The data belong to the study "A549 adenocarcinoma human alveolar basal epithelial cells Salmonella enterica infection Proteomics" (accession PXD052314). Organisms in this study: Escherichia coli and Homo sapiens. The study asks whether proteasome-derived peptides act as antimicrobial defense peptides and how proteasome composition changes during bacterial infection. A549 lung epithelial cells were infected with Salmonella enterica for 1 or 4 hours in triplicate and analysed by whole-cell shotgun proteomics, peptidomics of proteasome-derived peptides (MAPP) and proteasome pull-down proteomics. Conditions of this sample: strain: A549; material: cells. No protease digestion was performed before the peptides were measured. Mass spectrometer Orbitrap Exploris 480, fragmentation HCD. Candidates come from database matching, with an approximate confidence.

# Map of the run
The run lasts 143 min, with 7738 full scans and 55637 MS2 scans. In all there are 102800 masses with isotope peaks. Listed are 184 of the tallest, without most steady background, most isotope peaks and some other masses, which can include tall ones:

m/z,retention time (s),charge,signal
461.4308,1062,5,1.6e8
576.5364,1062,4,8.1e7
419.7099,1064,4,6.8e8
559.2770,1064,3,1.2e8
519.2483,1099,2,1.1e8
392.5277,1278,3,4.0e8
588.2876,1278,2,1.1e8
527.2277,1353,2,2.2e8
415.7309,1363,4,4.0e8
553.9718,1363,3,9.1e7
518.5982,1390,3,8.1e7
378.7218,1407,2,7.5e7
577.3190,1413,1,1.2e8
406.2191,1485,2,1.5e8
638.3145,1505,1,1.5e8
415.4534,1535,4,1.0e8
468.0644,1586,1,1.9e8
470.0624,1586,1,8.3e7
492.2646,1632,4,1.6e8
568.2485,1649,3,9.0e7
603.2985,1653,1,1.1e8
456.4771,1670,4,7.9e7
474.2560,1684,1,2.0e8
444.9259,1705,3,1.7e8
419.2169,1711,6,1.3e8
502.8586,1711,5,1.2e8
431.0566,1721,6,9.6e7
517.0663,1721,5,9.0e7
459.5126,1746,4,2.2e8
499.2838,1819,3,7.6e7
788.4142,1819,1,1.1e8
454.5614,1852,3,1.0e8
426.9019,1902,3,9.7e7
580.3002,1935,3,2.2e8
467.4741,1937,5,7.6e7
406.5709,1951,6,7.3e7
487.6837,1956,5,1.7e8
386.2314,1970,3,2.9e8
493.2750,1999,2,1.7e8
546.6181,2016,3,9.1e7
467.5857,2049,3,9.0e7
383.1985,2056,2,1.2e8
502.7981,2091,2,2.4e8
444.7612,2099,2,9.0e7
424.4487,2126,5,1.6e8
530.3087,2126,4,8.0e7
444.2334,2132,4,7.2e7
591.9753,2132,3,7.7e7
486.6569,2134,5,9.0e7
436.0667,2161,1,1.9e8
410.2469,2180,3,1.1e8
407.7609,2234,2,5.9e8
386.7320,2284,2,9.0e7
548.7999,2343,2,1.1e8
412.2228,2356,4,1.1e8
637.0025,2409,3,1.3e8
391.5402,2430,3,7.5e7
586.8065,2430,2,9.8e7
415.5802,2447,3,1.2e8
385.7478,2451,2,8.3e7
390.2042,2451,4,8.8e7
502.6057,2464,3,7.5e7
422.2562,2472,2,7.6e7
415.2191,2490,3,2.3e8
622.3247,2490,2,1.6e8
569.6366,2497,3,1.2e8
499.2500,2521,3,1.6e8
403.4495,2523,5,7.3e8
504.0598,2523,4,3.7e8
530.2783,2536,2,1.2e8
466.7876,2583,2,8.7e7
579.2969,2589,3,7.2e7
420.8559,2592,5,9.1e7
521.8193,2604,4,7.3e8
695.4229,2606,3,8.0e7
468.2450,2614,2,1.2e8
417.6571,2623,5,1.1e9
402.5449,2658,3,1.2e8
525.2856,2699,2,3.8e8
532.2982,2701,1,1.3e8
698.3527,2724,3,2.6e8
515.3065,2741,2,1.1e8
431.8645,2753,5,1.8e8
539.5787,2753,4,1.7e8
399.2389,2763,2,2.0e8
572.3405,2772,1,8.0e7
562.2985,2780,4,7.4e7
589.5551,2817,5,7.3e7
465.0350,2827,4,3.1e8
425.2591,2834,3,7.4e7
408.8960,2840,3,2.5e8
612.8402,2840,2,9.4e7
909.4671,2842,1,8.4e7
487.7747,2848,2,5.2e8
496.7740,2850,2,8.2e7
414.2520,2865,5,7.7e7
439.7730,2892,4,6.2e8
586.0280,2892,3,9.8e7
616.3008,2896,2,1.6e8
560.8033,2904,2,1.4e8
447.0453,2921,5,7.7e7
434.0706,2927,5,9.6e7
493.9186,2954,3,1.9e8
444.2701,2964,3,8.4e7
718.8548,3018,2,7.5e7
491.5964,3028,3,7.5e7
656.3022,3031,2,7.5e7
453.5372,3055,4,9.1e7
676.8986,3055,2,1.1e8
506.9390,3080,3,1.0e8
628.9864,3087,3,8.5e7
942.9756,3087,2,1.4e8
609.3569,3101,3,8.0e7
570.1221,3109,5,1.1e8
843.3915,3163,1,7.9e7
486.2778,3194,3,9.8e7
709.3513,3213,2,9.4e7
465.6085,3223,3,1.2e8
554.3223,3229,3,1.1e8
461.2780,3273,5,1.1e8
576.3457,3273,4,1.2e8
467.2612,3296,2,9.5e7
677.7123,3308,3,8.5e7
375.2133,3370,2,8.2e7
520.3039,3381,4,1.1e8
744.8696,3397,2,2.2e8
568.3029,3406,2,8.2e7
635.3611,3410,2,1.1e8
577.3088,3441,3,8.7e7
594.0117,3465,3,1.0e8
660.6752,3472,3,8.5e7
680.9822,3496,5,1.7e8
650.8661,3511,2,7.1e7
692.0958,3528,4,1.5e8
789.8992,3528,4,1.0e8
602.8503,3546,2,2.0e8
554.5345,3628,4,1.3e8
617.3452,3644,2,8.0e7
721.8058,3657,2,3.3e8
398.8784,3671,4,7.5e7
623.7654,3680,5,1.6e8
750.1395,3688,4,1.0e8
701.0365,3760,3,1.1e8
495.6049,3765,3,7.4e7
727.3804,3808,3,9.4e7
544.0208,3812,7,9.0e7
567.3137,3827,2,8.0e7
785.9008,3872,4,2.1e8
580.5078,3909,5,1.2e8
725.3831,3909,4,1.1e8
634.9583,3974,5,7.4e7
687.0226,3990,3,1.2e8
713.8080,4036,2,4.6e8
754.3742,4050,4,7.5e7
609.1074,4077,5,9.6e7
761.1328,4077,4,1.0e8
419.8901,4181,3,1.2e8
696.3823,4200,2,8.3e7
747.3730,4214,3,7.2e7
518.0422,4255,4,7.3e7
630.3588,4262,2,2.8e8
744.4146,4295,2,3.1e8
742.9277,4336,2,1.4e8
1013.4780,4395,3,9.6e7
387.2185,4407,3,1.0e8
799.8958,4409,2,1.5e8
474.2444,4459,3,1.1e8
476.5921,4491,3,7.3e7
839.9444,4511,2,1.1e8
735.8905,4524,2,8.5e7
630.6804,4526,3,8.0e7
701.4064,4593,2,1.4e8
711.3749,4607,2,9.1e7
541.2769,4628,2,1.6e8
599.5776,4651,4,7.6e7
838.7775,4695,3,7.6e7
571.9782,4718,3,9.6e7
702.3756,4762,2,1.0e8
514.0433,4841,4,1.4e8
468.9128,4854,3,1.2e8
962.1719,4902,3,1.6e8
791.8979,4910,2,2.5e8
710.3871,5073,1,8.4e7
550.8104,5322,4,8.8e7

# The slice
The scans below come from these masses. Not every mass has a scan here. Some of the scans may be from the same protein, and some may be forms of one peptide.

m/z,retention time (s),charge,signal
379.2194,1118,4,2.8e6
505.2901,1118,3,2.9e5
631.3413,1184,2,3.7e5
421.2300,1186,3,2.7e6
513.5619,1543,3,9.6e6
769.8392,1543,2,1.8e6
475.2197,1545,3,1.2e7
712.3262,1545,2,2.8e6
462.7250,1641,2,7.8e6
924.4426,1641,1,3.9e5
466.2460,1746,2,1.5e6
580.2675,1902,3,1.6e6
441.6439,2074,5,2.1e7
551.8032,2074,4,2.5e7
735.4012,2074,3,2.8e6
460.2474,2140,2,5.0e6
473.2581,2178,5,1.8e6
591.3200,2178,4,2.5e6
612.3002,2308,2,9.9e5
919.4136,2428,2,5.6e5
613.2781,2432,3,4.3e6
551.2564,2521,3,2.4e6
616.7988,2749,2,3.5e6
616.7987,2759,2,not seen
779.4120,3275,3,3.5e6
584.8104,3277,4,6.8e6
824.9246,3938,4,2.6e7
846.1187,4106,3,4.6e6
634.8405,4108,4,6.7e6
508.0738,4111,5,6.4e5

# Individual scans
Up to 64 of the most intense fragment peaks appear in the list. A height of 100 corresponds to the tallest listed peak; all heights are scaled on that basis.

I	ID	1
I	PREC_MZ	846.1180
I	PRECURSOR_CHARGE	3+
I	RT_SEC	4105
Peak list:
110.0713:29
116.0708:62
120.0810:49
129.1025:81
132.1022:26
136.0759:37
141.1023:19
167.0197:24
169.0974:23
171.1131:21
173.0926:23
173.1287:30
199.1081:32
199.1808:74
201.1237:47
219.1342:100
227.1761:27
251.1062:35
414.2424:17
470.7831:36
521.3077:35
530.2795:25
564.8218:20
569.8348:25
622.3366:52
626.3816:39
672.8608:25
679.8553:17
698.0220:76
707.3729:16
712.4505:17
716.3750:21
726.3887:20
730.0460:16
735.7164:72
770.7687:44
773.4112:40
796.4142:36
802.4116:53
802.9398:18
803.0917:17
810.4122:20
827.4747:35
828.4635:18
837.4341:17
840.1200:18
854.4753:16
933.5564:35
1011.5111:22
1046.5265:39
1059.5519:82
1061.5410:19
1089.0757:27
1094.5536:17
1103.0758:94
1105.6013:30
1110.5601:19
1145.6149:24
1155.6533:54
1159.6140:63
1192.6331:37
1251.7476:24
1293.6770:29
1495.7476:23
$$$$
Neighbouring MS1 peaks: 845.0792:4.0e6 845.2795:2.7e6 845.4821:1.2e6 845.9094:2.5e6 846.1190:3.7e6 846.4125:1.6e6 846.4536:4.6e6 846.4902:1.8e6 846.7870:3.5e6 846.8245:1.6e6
Best candidate: KRDLAKDITSDTSGDFRNALLSL
Estimated confidence: very high, 99%
Protein: Annexin A1 (ANXA1, P04083)
Fragment annotation: imm. F at 120.0810 | y1 at 132.1022 | internal LL-CO at 199.1808 | y2-H2O at 201.1237 | y2 at 219.1342 | internal LL at 227.1761 | b7^2+ at 414.2424 | b8^2+ at 470.7831 | b9^2+ at 521.3077 | b10^2+ at 564.8218 | b11^2+ at 622.3366 | b12^2+ at 672.8608 | b13-H2O^2+ at 707.3729 | b6 at 712.4505 | b13^2+ at 716.3750 | b15^2+ at 802.4116 | b7 at 827.4747 | precursor-H2O^3+ at 840.1200 | y8 at 933.5564 | b19^2+ at 1046.5265 | b20-NH3^2+ at 1094.5536 | b20^2+ at 1103.0758 | y10 at 1105.6013 | b21^2+ at 1159.6140 | y11 at 1192.6331 | y12 at 1293.6770 | y14 at 1495.7476

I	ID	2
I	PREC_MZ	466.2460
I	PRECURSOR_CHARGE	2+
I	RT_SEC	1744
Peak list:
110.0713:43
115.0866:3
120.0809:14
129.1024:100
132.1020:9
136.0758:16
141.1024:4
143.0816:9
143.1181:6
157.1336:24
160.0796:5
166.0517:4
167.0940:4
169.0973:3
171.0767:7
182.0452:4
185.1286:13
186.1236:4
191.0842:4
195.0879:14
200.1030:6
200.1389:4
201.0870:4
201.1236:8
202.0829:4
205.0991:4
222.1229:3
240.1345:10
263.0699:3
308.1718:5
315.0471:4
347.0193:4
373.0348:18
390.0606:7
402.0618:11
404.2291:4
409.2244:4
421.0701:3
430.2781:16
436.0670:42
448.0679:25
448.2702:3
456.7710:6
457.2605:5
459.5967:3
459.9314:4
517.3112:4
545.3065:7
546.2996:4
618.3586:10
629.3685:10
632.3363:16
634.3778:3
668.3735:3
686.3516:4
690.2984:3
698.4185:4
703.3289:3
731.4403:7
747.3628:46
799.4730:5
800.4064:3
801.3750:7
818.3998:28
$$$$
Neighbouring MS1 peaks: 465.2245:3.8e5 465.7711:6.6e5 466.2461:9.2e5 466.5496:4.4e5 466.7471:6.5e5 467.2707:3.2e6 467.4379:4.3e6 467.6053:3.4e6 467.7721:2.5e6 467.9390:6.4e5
Best candidate: LADSDARAL
Estimated confidence: very high, 99%
Protein: Annexin A1 (ANXA1, P04083)
Fragment annotation: y1 at 132.1020 | a2 at 157.1336 | b2 at 185.1286 | y4 at 430.2781 | y5 at 545.3065 | y6 at 632.3363 | y7 at 747.3628 | y8-NH3 at 801.3750 | y8 at 818.3998

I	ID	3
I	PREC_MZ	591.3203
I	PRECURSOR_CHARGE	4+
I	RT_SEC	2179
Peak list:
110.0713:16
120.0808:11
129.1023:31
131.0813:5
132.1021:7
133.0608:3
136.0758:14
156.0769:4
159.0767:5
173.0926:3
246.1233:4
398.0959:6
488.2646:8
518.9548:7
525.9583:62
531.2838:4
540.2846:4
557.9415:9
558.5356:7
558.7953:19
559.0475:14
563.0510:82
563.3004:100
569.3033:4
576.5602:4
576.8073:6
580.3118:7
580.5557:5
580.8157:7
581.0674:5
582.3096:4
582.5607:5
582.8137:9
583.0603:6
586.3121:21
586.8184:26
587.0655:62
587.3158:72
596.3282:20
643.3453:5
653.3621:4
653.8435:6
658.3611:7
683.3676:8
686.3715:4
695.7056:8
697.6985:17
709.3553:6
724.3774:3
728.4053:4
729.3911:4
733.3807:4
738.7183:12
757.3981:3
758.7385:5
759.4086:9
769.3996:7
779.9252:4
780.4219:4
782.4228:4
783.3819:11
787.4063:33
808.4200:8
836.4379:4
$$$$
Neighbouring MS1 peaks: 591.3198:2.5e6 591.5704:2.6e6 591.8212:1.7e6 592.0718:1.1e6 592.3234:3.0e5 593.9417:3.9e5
Best candidate: ASRTNKEIRDINRVYREEL
Estimated confidence: very high, 99%
Protein: Annexin A1 (ANXA1, P04083)
Fragment annotation: a2 at 131.0813 | y1 at 132.1021 | imm. Y at 136.0758 | b2 at 159.0767 | y11^3+ at 488.2646 | b13^3+ at 518.9548 | y12^3+ at 525.9583 | b10^2+ at 586.3121 | precursor-H2O^4+ at 586.8184 | precursor-NH3^4+ at 587.0655 | precursor-NH3^4+ 13C at 587.3158 | y9^2+ at 596.3282 | y10^2+ at 653.8435 | b6 at 658.3611 | y16^3+ at 683.3676 | y5 at 709.3553 | a7 at 759.4086 | b7-H2O at 769.3996 | y12-NH3^2+ at 779.9252 | y12-NH3^2+ 13C at 780.4219 | b7 at 787.4063 | y6 at 808.4200

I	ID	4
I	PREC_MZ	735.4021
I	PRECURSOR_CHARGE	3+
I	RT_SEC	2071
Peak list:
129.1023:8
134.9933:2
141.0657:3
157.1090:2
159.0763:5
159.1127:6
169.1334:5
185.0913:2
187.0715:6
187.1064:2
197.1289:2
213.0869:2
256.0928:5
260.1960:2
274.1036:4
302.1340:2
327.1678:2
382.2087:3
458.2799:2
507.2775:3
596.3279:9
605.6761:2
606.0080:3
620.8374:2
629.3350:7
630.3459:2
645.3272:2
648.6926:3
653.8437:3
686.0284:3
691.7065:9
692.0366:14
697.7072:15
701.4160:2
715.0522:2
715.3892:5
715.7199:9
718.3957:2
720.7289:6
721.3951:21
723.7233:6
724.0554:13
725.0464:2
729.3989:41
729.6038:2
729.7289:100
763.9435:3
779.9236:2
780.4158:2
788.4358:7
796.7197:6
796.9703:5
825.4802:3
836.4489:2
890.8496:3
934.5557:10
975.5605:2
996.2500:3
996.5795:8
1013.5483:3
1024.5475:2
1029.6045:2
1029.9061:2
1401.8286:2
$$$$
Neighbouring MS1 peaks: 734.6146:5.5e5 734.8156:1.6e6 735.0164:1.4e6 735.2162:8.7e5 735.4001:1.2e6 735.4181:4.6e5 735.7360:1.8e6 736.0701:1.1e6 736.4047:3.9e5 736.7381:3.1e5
Against scan 3, the neutral mass is about 158.07 Da lighter. Shared peaks include that scan's y9^2+ and y10^2+. Shifted by that mass, divided by the ion's charge: that scan's b7 to 629.3350 (b5 here), b10^2+ to 507.2775 (b8^2+ here).
Best candidate: RTNKEIRDINRVYREEL
Estimated confidence: high, 90%
Protein: Annexin A1 (ANXA1, P04083)
Fragment annotation: b8^2+ at 507.2775 | y9^2+ at 596.3279 | b10^2+ at 620.8374 | b5 at 629.3350 | y10-NH3^2+ at 645.3272 | y10^2+ at 653.8437 | precursor-H2O^3+ at 729.3989 | precursor-NH3^3+ at 729.7289 | y12-NH3^2+ at 779.9236 | y12^2+ at 788.4358 | b8 at 1013.5483 | y16^2+ at 1024.5475

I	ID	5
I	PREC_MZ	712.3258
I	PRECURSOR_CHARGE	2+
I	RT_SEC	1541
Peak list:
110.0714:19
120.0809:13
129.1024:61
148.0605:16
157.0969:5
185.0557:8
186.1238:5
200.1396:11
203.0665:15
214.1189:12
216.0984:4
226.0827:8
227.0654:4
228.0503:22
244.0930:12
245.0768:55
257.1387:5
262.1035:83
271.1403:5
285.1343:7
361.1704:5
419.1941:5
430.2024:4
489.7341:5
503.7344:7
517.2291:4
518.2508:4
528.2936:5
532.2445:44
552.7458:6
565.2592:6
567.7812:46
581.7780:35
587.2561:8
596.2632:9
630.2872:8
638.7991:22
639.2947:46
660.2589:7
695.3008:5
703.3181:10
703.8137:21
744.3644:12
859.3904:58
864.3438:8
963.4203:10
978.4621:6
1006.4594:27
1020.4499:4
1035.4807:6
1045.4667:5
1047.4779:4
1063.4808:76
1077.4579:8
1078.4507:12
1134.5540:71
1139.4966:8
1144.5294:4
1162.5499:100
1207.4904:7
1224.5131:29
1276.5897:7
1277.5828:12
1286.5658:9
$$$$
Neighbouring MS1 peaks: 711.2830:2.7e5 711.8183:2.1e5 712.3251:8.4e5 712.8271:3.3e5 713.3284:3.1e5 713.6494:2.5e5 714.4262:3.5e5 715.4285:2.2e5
Best candidate: AKGDRSEDFGVNE
Estimated confidence: very high, 99%
Protein: Annexin A1 (ANXA1, P04083)
Fragment annotation: imm. F at 120.0809 | internal GV-CO at 129.1024 | y1 at 148.0605 | internal GV at 157.0969 | internal KG at 186.1238 | b2 at 200.1396 | internal VN at 214.1189 | y2-H2O at 244.0930 | y2-NH3 at 245.0768 | y2 at 262.1035 | internal GVN at 271.1403 | y3 at 361.1704 | internal DFGV at 419.1941 | b8^2+ at 430.2024 | b9^2+ at 503.7344 | b5 at 528.2936 | b10^2+ at 532.2445 | y5 at 565.2592 | b11^2+ at 581.7780 | b12-NH3^2+ at 630.2872 | b12^2+ at 638.7991 | precursor-H2O^2+ at 703.3181 | precursor-NH3^2+ at 703.8137 | b7 at 744.3644 | b8 at 859.3904 | a9 at 978.4621 | b9 at 1006.4594 | a10 at 1035.4807 | b10-H2O at 1045.4667 | b10 at 1063.4808 | a11 at 1134.5540 | b11-H2O at 1144.5294 | b11 at 1162.5499 | y11-NH3 at 1207.4904 | y11 at 1224.5131 | b12 at 1276.5897

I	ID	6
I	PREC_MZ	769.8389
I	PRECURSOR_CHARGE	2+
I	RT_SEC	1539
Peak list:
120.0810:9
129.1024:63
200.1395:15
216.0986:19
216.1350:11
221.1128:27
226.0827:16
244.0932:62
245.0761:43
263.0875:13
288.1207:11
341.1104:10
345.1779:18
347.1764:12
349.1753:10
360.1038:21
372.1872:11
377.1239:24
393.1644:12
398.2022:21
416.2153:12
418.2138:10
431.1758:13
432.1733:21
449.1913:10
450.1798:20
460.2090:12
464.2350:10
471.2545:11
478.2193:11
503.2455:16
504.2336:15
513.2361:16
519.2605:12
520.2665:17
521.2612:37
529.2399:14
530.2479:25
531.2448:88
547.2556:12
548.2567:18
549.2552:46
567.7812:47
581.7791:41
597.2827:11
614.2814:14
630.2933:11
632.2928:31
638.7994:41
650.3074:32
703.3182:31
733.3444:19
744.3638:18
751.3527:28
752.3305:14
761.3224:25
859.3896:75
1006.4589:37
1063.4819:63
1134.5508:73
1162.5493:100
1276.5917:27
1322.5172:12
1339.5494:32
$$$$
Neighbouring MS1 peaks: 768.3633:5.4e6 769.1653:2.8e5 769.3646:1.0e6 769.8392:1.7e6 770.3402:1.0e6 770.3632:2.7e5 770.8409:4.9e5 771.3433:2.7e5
Relative to scan 5, this peptide measures about 115.03 Da heavier. Recurring here: that scan's b7, b8, b9, b10, b11, b11^2+, b12 and b12^2+. Shifted by that mass: that scan's y1 to 263.0875 (y2 here), y11 to 1339.5494 (y12 here).
Best candidate: AKGDRSEDFGVNED
Estimated confidence: very high, 99%
Protein: Annexin A1 (ANXA1, P04083)
Fragment annotation: imm. F at 120.0810 | b2 at 200.1395 | y2-H2O at 245.0761 | y2 at 263.0875 | y3-NH3 at 360.1038 | b4 at 372.1872 | b11^2+ at 581.7791 | b12^2+ at 638.7994 | b13^2+ at 703.3182 | b7 at 744.3638 | precursor-NH3^2+ at 761.3224 | b8 at 859.3896 | b9 at 1006.4589 | b10 at 1063.4819 | a11 at 1134.5508 | b11 at 1162.5493 | b12 at 1276.5917 | y12-NH3 at 1322.5172 | y12 at 1339.5494

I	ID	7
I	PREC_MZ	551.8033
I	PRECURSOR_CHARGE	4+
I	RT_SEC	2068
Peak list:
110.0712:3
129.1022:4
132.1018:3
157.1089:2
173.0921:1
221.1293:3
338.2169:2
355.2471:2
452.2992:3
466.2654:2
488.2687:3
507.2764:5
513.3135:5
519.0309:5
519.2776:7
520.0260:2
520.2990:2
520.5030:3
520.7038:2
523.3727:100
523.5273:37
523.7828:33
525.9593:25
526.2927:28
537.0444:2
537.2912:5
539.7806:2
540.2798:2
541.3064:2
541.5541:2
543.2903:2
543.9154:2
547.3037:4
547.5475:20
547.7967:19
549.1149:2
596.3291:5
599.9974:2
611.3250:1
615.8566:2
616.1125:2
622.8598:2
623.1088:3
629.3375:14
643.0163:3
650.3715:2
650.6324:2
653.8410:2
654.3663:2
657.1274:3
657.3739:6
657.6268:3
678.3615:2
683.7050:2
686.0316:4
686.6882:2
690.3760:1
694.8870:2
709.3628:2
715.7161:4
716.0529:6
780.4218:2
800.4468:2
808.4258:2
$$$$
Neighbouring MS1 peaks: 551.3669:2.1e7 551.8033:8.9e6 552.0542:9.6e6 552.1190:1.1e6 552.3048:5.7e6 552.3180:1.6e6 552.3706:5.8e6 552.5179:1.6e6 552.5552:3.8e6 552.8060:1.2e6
Same neutral mass as scan 4, at another charge and at about the same time. Recurring here: that scan's b5, b8^2+, y9^2+ and y10^2+.
Best candidate: RTNKEIRDINRVYREEL
Estimated confidence: very high, 99%
Protein: Annexin A1 (ANXA1, P04083)
Fragment annotation: y1 at 132.1018 | b11^3+ at 466.2654 | y11^3+ at 488.2687 | b8^2+ at 507.2764 | y12^3+ at 525.9593 | y12^3+ 13C at 526.2927 | y8^2+ at 539.7806 | y8^2+ 13C at 540.2798 | precursor-H2O^4+ at 547.3037 | precursor-NH3^4+ at 547.5475 | precursor-NH3^4+ 13C at 547.7967 | y9^2+ at 596.3291 | b5-H2O at 611.3250 | b5 at 629.3375 | y10^2+ at 653.8410 | b11-NH3^2+ at 690.3760 | y5 at 709.3628 | y6 at 808.4258

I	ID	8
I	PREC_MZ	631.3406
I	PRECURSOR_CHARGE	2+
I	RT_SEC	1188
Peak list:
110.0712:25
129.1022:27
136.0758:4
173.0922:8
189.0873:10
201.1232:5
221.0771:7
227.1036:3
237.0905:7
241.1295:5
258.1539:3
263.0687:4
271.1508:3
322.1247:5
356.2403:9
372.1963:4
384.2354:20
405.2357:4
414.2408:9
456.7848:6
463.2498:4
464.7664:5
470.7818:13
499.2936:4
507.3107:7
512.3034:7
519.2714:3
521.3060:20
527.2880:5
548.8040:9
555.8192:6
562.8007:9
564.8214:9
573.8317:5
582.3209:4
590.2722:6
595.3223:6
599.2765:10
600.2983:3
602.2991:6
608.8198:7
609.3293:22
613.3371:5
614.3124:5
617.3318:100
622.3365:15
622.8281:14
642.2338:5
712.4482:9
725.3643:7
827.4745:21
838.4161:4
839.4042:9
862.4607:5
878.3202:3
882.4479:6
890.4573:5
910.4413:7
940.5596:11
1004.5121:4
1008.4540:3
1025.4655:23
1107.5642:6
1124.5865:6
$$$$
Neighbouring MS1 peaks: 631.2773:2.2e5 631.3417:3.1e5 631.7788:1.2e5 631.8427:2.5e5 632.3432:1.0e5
Compared with scan 1, the neutral mass is about 1274.67 Da lighter. The peaks in common include scan 1's b6, b7, b7^2+, b8^2+, b9^2+ and b10^2+. Moved by the same mass: that scan's y14 to 221.0771 (y2 here).
Best candidate: KRDLAKDITSD
Estimated confidence: very high, 99%
Protein: Annexin A1 (ANXA1, P04083)
Fragment annotation: y2 at 221.0771 | y3 at 322.1247 | b7-H2O^2+ at 405.2357 | b7^2+ at 414.2408 | b8^2+ at 470.7818 | b9-H2O^2+ at 512.3034 | b9^2+ at 521.3060 | b10-H2O^2+ at 555.8192 | b10^2+ at 564.8214 | precursor-H2O^2+ at 622.3365 | precursor-NH3^2+ at 622.8281 | b6 at 712.4482 | b7 at 827.4745 | y8 at 862.4607 | b8 at 940.5596
Probably co-isolated: RNIPEDNADM[Oxidation]A (2+, m/z 631.28): y2 at 237.0905 | b2 at 271.1508 | b3 at 384.2354 | b7 at 839.4042 | y8 at 878.3202 | b8 at 910.4413 | b9 at 1025.4655

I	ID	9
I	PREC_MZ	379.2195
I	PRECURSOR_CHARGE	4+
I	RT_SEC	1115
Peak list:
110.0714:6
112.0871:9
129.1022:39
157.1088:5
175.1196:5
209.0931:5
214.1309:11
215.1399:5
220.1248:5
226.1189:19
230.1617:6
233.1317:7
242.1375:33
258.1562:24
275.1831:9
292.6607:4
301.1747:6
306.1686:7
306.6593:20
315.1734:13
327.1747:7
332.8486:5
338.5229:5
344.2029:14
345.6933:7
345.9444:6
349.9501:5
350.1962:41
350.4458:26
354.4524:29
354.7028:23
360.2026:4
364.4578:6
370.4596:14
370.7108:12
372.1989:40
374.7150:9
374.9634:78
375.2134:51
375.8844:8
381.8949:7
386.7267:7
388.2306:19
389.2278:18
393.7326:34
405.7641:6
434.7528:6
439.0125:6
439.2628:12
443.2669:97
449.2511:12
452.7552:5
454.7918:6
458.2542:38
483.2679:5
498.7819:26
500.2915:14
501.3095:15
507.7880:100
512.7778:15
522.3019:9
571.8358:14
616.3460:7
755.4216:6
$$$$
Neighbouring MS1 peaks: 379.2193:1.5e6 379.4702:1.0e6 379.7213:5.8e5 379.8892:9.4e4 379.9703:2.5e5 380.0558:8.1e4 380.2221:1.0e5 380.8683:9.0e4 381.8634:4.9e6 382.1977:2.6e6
Best candidate: RTNKEIRDINRV
Estimated confidence: very high, 99%
Protein: Annexin A1 (ANXA1, P04083)
Fragment annotation: imm. R-NH3 at 112.0871 | a2 at 230.1617 | b4-NH3^2+ at 242.1375 | b2 at 258.1562 | b5-H2O^2+ at 306.1686 | b5-NH3^2+ at 306.6593 | b5^2+ at 315.1734 | b8^3+ at 338.5229 | a3 at 344.2029 | b3 at 372.1989 | precursor-H2O^4+ at 374.7150 | precursor-NH3^4+ at 374.9634 | precursor-NH3^4+ 13C at 375.2134 | y6^2+ at 386.7267 | y3 at 388.2306 | y7-NH3^2+ at 434.7528 | y7^2+ at 443.2669 | b4-NH3 at 483.2679 | y8-H2O^2+ at 498.7819 | b4 at 500.2915 | y4 at 501.3095 | y8^2+ at 507.7880 | y9^2+ at 571.8358 | y5 at 616.3460 | y6-NH3 at 755.4216

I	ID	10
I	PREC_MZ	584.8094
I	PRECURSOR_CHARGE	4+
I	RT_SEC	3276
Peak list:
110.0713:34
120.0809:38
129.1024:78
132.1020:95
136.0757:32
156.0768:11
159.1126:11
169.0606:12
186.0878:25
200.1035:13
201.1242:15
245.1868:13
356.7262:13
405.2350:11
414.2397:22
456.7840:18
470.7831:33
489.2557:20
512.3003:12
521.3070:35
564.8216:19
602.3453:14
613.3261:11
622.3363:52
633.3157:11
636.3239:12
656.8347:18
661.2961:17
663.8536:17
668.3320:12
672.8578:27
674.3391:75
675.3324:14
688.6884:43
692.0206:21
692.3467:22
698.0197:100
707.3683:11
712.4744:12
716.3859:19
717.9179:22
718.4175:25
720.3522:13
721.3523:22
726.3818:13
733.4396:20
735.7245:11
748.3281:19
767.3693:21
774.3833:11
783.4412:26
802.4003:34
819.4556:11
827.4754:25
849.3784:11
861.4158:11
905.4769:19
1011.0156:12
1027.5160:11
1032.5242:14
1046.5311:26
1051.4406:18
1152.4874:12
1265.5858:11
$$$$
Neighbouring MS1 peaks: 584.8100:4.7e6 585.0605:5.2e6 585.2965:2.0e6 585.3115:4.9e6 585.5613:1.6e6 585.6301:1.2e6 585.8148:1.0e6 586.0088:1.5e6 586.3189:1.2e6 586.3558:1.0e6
Against scan 1, this peptide measures about 200.12 Da lighter. Shared peaks include that scan's b9^2+, b10^2+, b11^2+, b12^2+, b13^2+, b15^2+, b19^2+ and y1. Moved by the same mass: that scan's y8 to 733.4396 (y6 here), y10 to 905.4769 (y8 here).
Best candidate: KRDLAKDITSDTSGDFRNALL
Estimated confidence: very high, 99%
Protein: Annexin A1 (ANXA1, P04083)
Fragment annotation: imm. F at 120.0809 | y1 at 132.1020 | internal NA at 186.0878 | y2 at 245.1868 | b6^2+ at 356.7262 | b7-H2O^2+ at 405.2350 | b7^2+ at 414.2397 | b8^2+ at 470.7831 | internal FRNA at 489.2557 | b9-H2O^2+ at 512.3003 | b9^2+ at 521.3070 | b10^2+ at 564.8216 | b11-H2O^2+ at 613.3261 | b11^2+ at 622.3363 | b17^3+ at 636.3239 | b12-H2O^2+ at 663.8536 | b12^2+ at 672.8578 | b18^3+ at 674.3391 | b19^3+ at 698.0197 | b13-H2O^2+ at 707.3683 | b13^2+ at 716.3859 | y6 at 733.4396 | b20^3+ at 735.7245 | b15^2+ at 802.4003 | b7 at 827.4754 | y8 at 905.4769 | b18^2+ at 1011.0156 | b19^2+ at 1046.5311

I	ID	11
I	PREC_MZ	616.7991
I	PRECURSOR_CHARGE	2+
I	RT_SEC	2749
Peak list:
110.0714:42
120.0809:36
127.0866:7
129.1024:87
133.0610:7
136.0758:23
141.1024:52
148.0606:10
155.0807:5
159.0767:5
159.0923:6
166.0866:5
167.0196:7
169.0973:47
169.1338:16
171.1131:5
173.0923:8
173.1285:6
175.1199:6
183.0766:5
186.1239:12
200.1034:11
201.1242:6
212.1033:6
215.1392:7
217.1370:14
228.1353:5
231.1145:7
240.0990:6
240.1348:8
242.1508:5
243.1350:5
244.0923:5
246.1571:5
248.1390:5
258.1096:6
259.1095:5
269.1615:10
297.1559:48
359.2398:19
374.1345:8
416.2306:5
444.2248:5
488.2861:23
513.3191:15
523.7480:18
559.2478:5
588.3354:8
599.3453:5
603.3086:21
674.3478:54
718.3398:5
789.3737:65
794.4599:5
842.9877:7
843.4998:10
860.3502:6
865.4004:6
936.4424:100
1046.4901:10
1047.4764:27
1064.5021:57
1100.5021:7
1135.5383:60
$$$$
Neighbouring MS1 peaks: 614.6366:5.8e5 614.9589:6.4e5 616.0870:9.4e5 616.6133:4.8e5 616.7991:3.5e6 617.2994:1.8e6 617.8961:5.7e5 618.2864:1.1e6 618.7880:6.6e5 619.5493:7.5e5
Best candidate: PAQFDADELRA
Estimated confidence: very high, 99%
Protein: Annexin A1 (ANXA1, P04083)
Fragment annotation: imm. F at 120.0809 | a2 at 141.1024 | b2 at 169.0973 | internal AQ at 200.1034 | internal EL-CO at 215.1392 | internal EL at 243.1350 | y2 at 246.1571 | a3 at 269.1615 | b3 at 297.1559 | y3 at 359.2398 | a4 at 416.2306 | b4 at 444.2248 | y4 at 488.2861 | y9-H2O^2+ at 523.7480 | b5 at 559.2478 | y5 at 603.3086 | y6 at 674.3478 | y7 at 789.3737 | y8 at 936.4424 | y9-H2O at 1046.4901 | y9-NH3 at 1047.4764 | y9 at 1064.5021 | y10 at 1135.5383

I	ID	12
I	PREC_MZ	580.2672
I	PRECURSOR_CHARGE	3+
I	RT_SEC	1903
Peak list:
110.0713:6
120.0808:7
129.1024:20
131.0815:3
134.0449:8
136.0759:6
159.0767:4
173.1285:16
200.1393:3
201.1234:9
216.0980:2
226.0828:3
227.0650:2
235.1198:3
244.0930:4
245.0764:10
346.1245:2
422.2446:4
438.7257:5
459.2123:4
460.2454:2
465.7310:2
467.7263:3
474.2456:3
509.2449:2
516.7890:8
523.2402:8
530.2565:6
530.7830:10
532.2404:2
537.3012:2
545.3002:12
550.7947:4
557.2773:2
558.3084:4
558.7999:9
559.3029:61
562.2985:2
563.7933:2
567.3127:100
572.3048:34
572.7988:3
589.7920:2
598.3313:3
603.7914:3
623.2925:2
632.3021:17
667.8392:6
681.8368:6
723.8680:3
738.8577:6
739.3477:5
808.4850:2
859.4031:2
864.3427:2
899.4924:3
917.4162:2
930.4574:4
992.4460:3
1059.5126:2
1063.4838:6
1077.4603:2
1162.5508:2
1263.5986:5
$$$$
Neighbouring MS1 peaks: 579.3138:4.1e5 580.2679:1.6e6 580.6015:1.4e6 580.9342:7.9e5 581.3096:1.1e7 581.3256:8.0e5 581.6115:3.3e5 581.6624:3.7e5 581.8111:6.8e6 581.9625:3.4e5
Against scan 6, this peptide measures about 200.12 Da heavier. Moved by the same mass, divided by the ion's charge: scan 6's b4 to 572.3048 (b6 here), b8 to 1059.5126 (b10 here), b10 to 1263.5986 (b12 here), b11^2+ to 681.8368 (b13^2+ here), b12^2+ to 738.8577 (b14^2+ here).
Best candidate: SLAKGDRSEDFGVNED
Estimated confidence: very high, 98%
Protein: Annexin A1 (ANXA1, P04083)
Fragment annotation: imm. F at 120.0808 | y1 at 134.0449 | a2 at 173.1285 | b2 at 201.1234 | y2-H2O at 245.0764 | b10^2+ at 530.2565 | b6 at 572.3048 | b11^2+ at 603.7914 | b12-H2O^2+ at 623.2925 | b12^2+ at 632.3021 | b13^2+ at 681.8368 | b14^2+ at 738.8577 | b10 at 1059.5126 | b12 at 1263.5986

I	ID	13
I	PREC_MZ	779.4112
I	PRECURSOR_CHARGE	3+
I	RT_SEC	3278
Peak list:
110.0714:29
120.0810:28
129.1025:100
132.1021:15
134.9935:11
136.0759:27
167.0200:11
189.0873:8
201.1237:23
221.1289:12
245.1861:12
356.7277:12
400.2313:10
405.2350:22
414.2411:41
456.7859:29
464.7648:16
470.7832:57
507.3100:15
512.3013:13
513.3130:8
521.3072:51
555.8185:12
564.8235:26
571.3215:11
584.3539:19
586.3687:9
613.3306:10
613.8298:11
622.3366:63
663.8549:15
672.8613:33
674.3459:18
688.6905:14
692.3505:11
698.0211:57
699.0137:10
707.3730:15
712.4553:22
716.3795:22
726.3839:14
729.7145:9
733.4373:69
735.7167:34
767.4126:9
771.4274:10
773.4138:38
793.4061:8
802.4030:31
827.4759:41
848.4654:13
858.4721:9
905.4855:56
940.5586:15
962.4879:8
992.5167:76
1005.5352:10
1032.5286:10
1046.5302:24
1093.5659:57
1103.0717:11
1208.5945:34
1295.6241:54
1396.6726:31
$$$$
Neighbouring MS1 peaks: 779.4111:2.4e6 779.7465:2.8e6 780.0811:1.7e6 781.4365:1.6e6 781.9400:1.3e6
Same neutral mass as scan 10, at another charge and at about the same time. Shared peaks include that scan's b12^2+, b13^2+, b15^2+, b19^2+, y1, y2, y6 and y8.
Best candidate: KRDLAKDITSDTSGDFRNALL
Estimated confidence: very high, 99%
Protein: Annexin A1 (ANXA1, P04083)
Fragment annotation: imm. F at 120.0810 | y1 at 132.1021 | internal TS at 189.0873 | y2 at 245.1861 | b6^2+ at 356.7277 | b3 at 400.2313 | b7-H2O^2+ at 405.2350 | b7^2+ at 414.2411 | b8^2+ at 470.7832 | b9-H2O^2+ at 512.3013 | b4 at 513.3130 | b9^2+ at 521.3072 | b10-H2O^2+ at 555.8185 | b10^2+ at 564.8235 | b5 at 584.3539 | y5 at 586.3687 | b11-H2O^2+ at 613.3306 | b11-NH3^2+ at 613.8298 | b11^2+ at 622.3366 | b12-H2O^2+ at 663.8549 | b12^2+ at 672.8613 | b13-H2O^2+ at 707.3730 | b6 at 712.4553 | b13^2+ at 716.3795 | y6 at 733.4373 | precursor-H2O^3+ at 773.4138 | b15^2+ at 802.4030 | b7 at 827.4759 | y7 at 848.4654 | y8 at 905.4855 | b8 at 940.5586 | y9 at 992.5167 | b19^2+ at 1046.5302 | y10 at 1093.5659 | b20^2+ at 1103.0717 | y11 at 1208.5945 | y12 at 1295.6241 | y13 at 1396.6726

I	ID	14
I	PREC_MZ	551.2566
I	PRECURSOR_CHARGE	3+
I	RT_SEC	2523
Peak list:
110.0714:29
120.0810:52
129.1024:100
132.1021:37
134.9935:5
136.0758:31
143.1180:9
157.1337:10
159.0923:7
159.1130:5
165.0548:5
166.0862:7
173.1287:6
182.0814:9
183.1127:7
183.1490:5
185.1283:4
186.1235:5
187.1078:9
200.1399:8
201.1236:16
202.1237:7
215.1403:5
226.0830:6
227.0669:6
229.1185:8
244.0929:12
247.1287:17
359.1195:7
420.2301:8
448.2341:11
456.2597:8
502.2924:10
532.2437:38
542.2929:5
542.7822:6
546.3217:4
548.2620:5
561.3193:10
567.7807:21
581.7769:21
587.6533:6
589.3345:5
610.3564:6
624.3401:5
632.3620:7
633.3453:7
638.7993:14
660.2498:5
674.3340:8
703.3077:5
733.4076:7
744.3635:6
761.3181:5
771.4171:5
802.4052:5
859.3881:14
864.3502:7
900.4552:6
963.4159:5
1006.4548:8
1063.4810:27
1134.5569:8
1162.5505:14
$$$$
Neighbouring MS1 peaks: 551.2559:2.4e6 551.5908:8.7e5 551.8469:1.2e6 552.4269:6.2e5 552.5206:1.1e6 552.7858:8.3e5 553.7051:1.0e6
Relative to scan 6, this peptide measures about 113.08 Da heavier. The peaks in common include scan 6's b2, b7, b8, b9, b10, b11, b11^2+ and b12^2+.
Best candidate: AKGDRSEDFGVNEDL
Estimated confidence: very high, 99%
Protein: Annexin A1 (ANXA1, P04083)
Fragment annotation: b3-H2O^2+ at 120.0810 | y1 at 132.1021 | b2-NH3 at 183.1127 | b2 at 200.1399 | y2-H2O at 229.1185 | y2 at 247.1287 | internal NED at 359.1195 | b10^2+ at 532.2437 | b11^2+ at 581.7769 | b12^2+ at 638.7993 | b7 at 744.3635 | b8 at 859.3881 | b9 at 1006.4548 | b10 at 1063.4810 | a11 at 1134.5569 | b11 at 1162.5505

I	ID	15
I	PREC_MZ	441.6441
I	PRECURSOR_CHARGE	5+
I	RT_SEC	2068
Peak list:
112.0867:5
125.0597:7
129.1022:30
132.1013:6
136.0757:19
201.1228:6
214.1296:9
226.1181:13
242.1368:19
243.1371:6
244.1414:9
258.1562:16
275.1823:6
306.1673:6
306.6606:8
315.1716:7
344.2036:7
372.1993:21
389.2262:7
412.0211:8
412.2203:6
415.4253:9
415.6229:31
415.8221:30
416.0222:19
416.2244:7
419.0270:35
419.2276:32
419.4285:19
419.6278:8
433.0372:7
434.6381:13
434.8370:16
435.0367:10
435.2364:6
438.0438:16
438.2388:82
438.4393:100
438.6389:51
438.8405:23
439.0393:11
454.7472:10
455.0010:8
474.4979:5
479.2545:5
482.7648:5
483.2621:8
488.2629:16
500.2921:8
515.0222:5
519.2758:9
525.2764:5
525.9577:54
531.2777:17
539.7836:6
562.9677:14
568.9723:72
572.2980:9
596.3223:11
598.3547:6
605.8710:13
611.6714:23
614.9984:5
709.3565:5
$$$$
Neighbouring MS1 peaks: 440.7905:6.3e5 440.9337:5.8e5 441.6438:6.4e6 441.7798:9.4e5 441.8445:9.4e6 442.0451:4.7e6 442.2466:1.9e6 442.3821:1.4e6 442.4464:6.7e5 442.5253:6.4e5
The same neutral mass as scan 7, in a different charge state and at about the same time. Shared peaks include that scan's y1, y5, y8^2+, y9^2+, y11^3+ and y12^3+.
Best candidate: RTNKEIRDINRVYREEL
Estimated confidence: very high, 99%
Protein: Annexin A1 (ANXA1, P04083)
Fragment annotation: imm. R-NH3 at 112.0867 | y1 at 132.1013 | imm. Y at 136.0757 | b4-NH3^2+ at 242.1368 | y2-H2O at 243.1371 | b2 at 258.1562 | b5-H2O^2+ at 306.1673 | b5-NH3^2+ at 306.6606 | b5^2+ at 315.1716 | a3 at 344.2036 | b3 at 372.1993 | precursor-H2O^5+ at 438.0438 | precursor-NH3^5+ at 438.2388 | precursor-NH3^5+ 13C at 438.4393 | precursor-NH3^5+ 13C2 at 438.6389 | precursor-NH3^5+ 13C3 at 438.8405 | y7^2+ at 482.7648 | b4-NH3 at 483.2621 | y11^3+ at 488.2629 | b4 at 500.2921 | y12^3+ at 525.9577 | y8-NH3^2+ at 531.2777 | y8^2+ at 539.7836 | y13^3+ at 568.9723 | y9^2+ at 596.3223 | y14^3+ at 611.6714 | y5 at 709.3565

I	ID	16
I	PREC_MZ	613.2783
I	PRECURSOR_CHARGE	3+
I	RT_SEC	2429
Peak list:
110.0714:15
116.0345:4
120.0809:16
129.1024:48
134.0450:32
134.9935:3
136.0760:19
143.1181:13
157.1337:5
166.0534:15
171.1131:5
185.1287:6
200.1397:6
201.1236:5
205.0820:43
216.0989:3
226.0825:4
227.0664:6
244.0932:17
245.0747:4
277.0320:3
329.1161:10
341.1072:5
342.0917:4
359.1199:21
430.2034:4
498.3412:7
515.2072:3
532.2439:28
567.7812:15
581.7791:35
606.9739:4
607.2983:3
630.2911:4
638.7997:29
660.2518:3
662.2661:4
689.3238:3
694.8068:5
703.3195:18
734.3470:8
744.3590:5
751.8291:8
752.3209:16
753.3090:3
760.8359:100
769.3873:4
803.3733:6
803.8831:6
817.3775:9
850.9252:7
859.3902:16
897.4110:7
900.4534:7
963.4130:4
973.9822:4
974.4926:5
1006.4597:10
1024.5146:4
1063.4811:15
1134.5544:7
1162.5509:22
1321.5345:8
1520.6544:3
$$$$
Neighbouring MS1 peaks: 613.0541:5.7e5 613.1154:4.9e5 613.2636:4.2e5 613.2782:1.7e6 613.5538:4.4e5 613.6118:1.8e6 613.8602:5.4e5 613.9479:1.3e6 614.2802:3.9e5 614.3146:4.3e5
Against scan 14, this peptide measures about 186.07 Da heavier. Recurring here: that scan's b7, b8, b9, b10, b10^2+, b11, b11^2+ and b12^2+.
Best candidate: AKGDRSEDFGVNEDLAD
Estimated confidence: very high, 99%
Protein: Annexin A1 (ANXA1, P04083)
Fragment annotation: y1-H2O at 116.0345 | b3-H2O^2+ at 120.0809 | y1 at 134.0450 | internal LA-CO at 157.1337 | internal LA at 185.1287 | b2 at 200.1397 | y2 at 205.0820 | internal NE-CO at 216.0989 | internal NE-H2O at 226.0825 | internal ED-H2O at 227.0664 | internal NE at 244.0932 | internal ED at 245.0747 | internal NED-H2O at 341.1072 | internal NED at 359.1199 | b8^2+ at 430.2034 | b10^2+ at 532.2439 | b11^2+ at 581.7791 | b12-NH3^2+ at 630.2911 | b12^2+ at 638.7997 | b13-NH3^2+ at 694.8068 | b13^2+ at 703.3195 | b7 at 744.3590 | b14-H2O^2+ at 751.8291 | b14-NH3^2+ at 752.3209 | b14^2+ at 760.8359 | b15^2+ at 817.3775 | b8 at 859.3902 | b9 at 1006.4597 | b10 at 1063.4811 | a11 at 1134.5544 | b11 at 1162.5509 | b14 at 1520.6544

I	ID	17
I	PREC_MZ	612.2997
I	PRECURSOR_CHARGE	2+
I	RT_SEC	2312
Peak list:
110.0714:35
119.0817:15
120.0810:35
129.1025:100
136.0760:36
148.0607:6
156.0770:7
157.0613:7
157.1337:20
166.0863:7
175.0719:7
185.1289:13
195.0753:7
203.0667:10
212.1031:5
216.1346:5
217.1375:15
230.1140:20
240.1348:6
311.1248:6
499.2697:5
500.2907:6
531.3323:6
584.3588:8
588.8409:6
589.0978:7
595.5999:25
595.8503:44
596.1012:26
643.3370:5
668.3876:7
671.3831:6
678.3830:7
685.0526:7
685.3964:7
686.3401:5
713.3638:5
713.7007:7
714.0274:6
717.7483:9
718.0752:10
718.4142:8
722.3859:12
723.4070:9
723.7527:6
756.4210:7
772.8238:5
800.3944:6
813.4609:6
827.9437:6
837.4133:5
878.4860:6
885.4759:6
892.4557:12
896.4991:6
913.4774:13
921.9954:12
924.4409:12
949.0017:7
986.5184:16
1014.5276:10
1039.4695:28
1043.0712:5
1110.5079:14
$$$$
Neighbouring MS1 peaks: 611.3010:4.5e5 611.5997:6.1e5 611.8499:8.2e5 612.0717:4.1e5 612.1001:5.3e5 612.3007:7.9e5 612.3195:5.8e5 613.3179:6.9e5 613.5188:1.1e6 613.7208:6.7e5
Compared with scan 2, this peptide measures about 292.11 Da heavier. Recurring here: scan 2's b2. Shifted by that mass: that scan's y4 to 722.3859 (y6 here), y5 to 837.4133 (y7 here), y6 to 924.4409 (y8 here), y7 to 1039.4695 (y9 here), y8 to 1110.5079 (y10 here).
Best candidate: LADSDARALYE
Estimated confidence: very high, 99%
Protein: Annexin A1 (ANXA1, P04083)
Fragment annotation: imm. Y at 136.0760 | y1 at 148.0607 | a2 at 157.1337 | b2 at 185.1289 | y2 at 311.1248 | y6 at 722.3859 | b8 at 800.3944 | y7 at 837.4133 | a9 at 885.4759 | b9 at 913.4774 | y8 at 924.4409 | y9 at 1039.4695 | y10 at 1110.5079

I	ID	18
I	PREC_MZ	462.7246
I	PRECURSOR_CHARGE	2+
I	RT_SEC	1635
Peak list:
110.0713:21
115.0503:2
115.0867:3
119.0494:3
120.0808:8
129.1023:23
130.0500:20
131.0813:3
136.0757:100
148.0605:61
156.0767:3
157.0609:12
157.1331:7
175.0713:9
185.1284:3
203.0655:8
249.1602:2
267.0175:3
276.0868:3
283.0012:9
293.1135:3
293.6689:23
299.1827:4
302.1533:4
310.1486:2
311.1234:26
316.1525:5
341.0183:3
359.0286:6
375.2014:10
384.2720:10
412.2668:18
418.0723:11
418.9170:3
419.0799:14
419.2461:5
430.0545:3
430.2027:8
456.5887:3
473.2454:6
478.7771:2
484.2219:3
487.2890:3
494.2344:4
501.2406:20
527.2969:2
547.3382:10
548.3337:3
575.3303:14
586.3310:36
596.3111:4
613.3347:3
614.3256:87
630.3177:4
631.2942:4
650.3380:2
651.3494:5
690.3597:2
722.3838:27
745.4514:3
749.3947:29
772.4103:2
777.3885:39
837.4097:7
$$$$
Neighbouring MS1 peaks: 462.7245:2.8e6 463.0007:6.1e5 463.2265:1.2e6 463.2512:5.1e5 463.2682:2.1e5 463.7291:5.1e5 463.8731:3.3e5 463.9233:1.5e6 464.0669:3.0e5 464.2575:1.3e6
Against scan 17, this peptide measures about 299.15 Da lighter. Shared peaks include scan 17's y1, y2, y6 and y7. Moved by the same mass: that scan's b8 to 501.2406 (b5 here), b9 to 614.3256 (b6 here).
Best candidate: SDARALYE
Estimated confidence: very high, 99%
Protein: Annexin A1 (ANXA1, P04083)
Fragment annotation: y1-H2O at 130.0500 | imm. Y at 136.0757 | y1 at 148.0605 | internal AL-CO at 157.1331 | a2 at 175.0713 | internal AL at 185.1284 | b2 at 203.0655 | y2-H2O at 293.1135 | internal ARA at 299.1827 | y2 at 311.1234 | internal ARAL at 412.2668 | b4 at 430.2027 | a5 at 473.2454 | b5 at 501.2406 | a6 at 586.3310 | b6-H2O at 596.3111 | b6 at 614.3256 | y5 at 651.3494 | y6 at 722.3838 | a7 at 749.3947 | b7 at 777.3885 | y7 at 837.4097

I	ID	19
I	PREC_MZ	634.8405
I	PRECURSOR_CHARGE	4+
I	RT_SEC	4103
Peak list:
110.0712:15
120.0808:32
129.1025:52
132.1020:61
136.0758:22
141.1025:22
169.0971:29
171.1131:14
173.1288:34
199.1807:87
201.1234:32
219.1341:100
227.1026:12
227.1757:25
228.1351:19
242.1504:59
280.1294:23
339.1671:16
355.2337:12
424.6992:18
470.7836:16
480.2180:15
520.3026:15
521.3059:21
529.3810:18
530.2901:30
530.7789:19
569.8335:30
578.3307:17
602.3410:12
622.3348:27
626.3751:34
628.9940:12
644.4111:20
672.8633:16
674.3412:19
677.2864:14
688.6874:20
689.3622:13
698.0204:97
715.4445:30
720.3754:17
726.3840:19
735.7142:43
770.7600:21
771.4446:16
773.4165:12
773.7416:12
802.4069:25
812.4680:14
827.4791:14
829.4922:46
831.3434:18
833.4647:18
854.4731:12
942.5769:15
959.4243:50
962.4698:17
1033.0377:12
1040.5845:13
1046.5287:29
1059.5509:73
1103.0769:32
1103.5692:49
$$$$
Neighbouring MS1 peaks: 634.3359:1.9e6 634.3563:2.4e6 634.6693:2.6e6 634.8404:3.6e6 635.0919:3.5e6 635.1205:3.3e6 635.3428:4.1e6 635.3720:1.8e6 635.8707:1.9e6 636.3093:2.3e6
Same neutral mass as scan 1, in a different charge state and at about the same time. Recurring here: scan 1's b9^2+, b11^2+, b12^2+, b15^2+, b19^2+, b20^2+, y1 and y2.
Best candidate: KRDLAKDITSDTSGDFRNALLSL
Estimated confidence: very high, 99%
Protein: Annexin A1 (ANXA1, P04083)
Fragment annotation: imm. F at 120.0808 | y1 at 132.1020 | y2-H2O at 201.1234 | y2 at 219.1341 | b8^2+ at 470.7836 | b9^2+ at 521.3059 | b11^2+ at 622.3348 | b12^2+ at 672.8633 | b18^3+ at 674.3412 | b19^3+ at 698.0204 | b20^3+ at 735.7142 | b21^3+ at 773.4165 | b15^2+ at 802.4069 | b7 at 827.4791 | b19^2+ at 1046.5287 | b20^2+ at 1103.0769 | b20^2+ 13C at 1103.5692

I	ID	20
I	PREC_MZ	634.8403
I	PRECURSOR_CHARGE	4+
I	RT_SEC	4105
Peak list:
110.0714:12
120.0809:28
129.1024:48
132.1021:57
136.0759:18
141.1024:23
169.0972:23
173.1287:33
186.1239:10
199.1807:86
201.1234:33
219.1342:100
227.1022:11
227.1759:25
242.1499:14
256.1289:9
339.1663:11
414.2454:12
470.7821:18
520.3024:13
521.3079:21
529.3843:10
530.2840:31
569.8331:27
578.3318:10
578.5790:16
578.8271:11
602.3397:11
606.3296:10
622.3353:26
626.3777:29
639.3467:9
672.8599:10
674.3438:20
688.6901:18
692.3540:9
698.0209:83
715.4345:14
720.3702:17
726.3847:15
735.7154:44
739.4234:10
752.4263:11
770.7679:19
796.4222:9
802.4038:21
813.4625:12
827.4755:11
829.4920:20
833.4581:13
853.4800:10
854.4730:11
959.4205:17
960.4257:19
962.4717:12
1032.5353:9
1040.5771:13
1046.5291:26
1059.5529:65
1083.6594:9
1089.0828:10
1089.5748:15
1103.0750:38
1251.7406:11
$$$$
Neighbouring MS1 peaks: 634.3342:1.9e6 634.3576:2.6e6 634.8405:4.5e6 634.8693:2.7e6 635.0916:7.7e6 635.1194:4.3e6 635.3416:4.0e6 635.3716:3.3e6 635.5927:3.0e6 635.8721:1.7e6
Same neutral mass as scan 1, at another charge and at about the same time. Recurring here: scan 1's b9^2+, b11^2+, b12^2+, b15^2+, b19^2+, b20^2+, y1 and y2.
Best candidate: KRDLAKDITSDTSGDFRNALLSL
Estimated confidence: very high, 99%
Protein: Annexin A1 (ANXA1, P04083)
Fragment annotation: imm. F at 120.0809 | y1 at 132.1021 | y2-H2O at 201.1234 | y2 at 219.1342 | b7^2+ at 414.2454 | b8^2+ at 470.7821 | b9^2+ at 521.3079 | b11^2+ at 622.3353 | b12^2+ at 672.8599 | b18^3+ at 674.3438 | b19^3+ at 698.0209 | b20^3+ at 735.7154 | b15^2+ at 802.4038 | b7 at 827.4755 | b19^2+ at 1046.5291 | b20^2+ at 1103.0750

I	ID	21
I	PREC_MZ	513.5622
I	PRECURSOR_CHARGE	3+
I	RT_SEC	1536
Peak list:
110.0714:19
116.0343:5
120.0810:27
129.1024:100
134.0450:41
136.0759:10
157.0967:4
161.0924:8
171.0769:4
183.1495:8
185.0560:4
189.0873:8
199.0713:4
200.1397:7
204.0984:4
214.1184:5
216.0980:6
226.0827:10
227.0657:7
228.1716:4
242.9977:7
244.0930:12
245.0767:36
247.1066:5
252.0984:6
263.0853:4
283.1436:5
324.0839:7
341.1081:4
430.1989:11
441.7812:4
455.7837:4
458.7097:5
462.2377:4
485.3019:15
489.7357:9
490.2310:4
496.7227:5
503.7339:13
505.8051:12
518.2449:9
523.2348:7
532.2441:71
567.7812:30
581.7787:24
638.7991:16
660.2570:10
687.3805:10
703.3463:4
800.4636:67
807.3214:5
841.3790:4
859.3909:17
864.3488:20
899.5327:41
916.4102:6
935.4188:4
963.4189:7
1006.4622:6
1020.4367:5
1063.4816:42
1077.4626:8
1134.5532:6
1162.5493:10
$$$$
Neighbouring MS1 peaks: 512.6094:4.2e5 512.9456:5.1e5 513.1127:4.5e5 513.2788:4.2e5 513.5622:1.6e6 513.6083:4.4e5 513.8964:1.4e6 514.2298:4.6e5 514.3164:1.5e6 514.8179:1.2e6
The same neutral mass as scan 6, in a different charge state and at about the same time. Recurring here: that scan's b2, b8, b9, b10, b11, b11^2+, b12^2+ and y2.
Best candidate: AKGDRSEDFGVNED
Estimated confidence: very high, 99%
Protein: Annexin A1 (ANXA1, P04083)
Fragment annotation: y1-H2O at 116.0343 | b3-H2O^2+ at 120.0810 | y1 at 134.0450 | b2 at 200.1397 | y2-H2O at 245.0767 | y2 at 263.0853 | b8^2+ at 430.1989 | b9^2+ at 503.7339 | b10-H2O^2+ at 523.2348 | b10^2+ at 532.2441 | b11^2+ at 581.7787 | b12^2+ at 638.7991 | b8-H2O at 841.3790 | b8 at 859.3909 | b9 at 1006.4622 | b10 at 1063.4816 | a11 at 1134.5532 | b11 at 1162.5493

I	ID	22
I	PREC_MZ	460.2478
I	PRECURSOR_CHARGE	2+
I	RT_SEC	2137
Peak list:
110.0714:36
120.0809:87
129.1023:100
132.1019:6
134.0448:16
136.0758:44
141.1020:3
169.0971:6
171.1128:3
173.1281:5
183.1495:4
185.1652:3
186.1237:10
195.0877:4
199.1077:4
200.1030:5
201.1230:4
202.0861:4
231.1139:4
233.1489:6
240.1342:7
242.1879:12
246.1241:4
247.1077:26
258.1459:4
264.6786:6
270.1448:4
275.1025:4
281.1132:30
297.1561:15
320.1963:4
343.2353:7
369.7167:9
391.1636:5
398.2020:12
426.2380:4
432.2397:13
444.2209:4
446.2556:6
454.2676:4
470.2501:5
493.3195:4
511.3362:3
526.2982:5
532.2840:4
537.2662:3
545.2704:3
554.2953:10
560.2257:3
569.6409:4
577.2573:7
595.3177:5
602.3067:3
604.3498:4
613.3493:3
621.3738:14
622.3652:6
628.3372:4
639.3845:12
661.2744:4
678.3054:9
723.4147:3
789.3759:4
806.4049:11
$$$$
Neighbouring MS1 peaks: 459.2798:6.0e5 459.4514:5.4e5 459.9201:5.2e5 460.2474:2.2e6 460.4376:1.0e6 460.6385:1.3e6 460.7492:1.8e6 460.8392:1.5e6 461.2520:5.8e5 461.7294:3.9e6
Best candidate: LKTPAQFD
Estimated confidence: very high, 99%
Protein: Annexin A1 (ANXA1, P04083)
Fragment annotation: imm. F at 120.0809 | y1 at 134.0448 | b2 at 242.1879 | internal TPA at 270.1448 | y2 at 281.1132 | internal PAQ at 297.1561 | b6^2+ at 320.1963 | b3 at 343.2353 | y3-H2O at 391.1636 | internal TPAQ at 398.2020 | internal PAQF at 444.2209 | b5-H2O at 493.3195 | y5-NH3 at 560.2257 | y5 at 577.2573 | b6-H2O at 621.3738 | b6-NH3 at 622.3652 | b6 at 639.3845 | y6-NH3 at 661.2744 | y6 at 678.3054 | y7-NH3 at 789.3759 | y7 at 806.4049

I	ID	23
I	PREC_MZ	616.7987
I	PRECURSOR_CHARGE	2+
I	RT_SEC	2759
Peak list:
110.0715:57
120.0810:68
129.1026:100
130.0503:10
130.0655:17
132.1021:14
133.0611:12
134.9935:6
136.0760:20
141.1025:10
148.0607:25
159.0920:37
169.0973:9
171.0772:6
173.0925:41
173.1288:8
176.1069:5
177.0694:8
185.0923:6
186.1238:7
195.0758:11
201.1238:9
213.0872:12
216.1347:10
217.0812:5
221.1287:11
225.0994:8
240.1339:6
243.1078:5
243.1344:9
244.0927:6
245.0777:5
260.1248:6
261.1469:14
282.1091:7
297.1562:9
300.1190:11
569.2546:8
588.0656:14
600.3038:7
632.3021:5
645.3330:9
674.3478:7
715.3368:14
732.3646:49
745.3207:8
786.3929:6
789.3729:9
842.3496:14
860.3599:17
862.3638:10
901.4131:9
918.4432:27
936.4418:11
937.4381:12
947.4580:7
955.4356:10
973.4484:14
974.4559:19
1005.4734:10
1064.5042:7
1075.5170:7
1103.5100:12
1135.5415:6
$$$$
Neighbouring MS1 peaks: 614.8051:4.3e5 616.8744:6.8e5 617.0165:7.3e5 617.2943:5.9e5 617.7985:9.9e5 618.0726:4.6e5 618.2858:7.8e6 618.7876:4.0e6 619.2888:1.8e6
The same precursor as scan 11 and at about the same time. The peaks in common include scan 11's b2, b3, y6, y7, y8, y9 and y10.
Best candidate: PAQFDADELRA
Estimated confidence: very high, 99%
Protein: Annexin A1 (ANXA1, P04083)
Fragment annotation: imm. F at 120.0810 | a2 at 141.1025 | b2 at 169.0973 | b3 at 297.1562 | y6 at 674.3478 | b7 at 745.3207 | y7 at 789.3729 | y8-H2O at 918.4432 | y8 at 936.4418 | y8 13C at 937.4381 | y9 at 1064.5042 | y10 at 1135.5415

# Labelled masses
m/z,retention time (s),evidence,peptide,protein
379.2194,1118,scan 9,RTNKEIRDINRV,ANXA1
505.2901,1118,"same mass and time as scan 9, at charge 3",RTNKEIRDINRV,ANXA1
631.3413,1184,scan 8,KRDLAKDITSD,ANXA1
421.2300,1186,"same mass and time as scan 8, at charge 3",KRDLAKDITSD,ANXA1
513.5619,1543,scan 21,AKGDRSEDFGVNED,ANXA1
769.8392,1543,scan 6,AKGDRSEDFGVNED,ANXA1
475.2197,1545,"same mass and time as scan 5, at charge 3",AKGDRSEDFGVNE,ANXA1
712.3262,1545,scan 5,AKGDRSEDFGVNE,ANXA1
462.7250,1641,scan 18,SDARALYE,ANXA1
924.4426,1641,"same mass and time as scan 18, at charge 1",SDARALYE,ANXA1
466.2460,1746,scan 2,LADSDARAL,ANXA1
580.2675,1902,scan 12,SLAKGDRSEDFGVNED,ANXA1
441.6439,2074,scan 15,RTNKEIRDINRVYREEL,ANXA1
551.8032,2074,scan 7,RTNKEIRDINRVYREEL,ANXA1
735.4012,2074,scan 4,RTNKEIRDINRVYREEL,ANXA1
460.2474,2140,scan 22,LKTPAQFD,ANXA1
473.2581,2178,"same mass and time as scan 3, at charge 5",ASRTNKEIRDINRVYREEL,ANXA1
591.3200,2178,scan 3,ASRTNKEIRDINRVYREEL,ANXA1
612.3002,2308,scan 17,LADSDARALYE,ANXA1
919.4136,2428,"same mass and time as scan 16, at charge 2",AKGDRSEDFGVNEDLAD,ANXA1
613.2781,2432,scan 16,AKGDRSEDFGVNEDLAD,ANXA1
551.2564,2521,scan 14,AKGDRSEDFGVNEDL,ANXA1
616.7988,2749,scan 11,PAQFDADELRA,ANXA1
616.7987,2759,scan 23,PAQFDADELRA,ANXA1
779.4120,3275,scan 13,KRDLAKDITSDTSGDFRNALL,ANXA1
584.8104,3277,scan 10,KRDLAKDITSDTSGDFRNALL,ANXA1
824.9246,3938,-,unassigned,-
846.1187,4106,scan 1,KRDLAKDITSDTSGDFRNALLSL,ANXA1
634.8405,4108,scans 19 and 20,KRDLAKDITSDTSGDFRNALLSL,ANXA1
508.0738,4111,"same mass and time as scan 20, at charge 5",KRDLAKDITSDTSGDFRNALLSL,ANXA1

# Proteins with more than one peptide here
- Scans 1, 2, 3, 4, 5, 6, 7, 8, 9, 10, 11, 12, 13, 14, 15, 16, 17, 18, 19, 20, 21, 22 and 23: 16 peptides of Annexin A1 (ANXA1, P04083). These scans cover residues 112-125 and 142-208 of its 346 residues.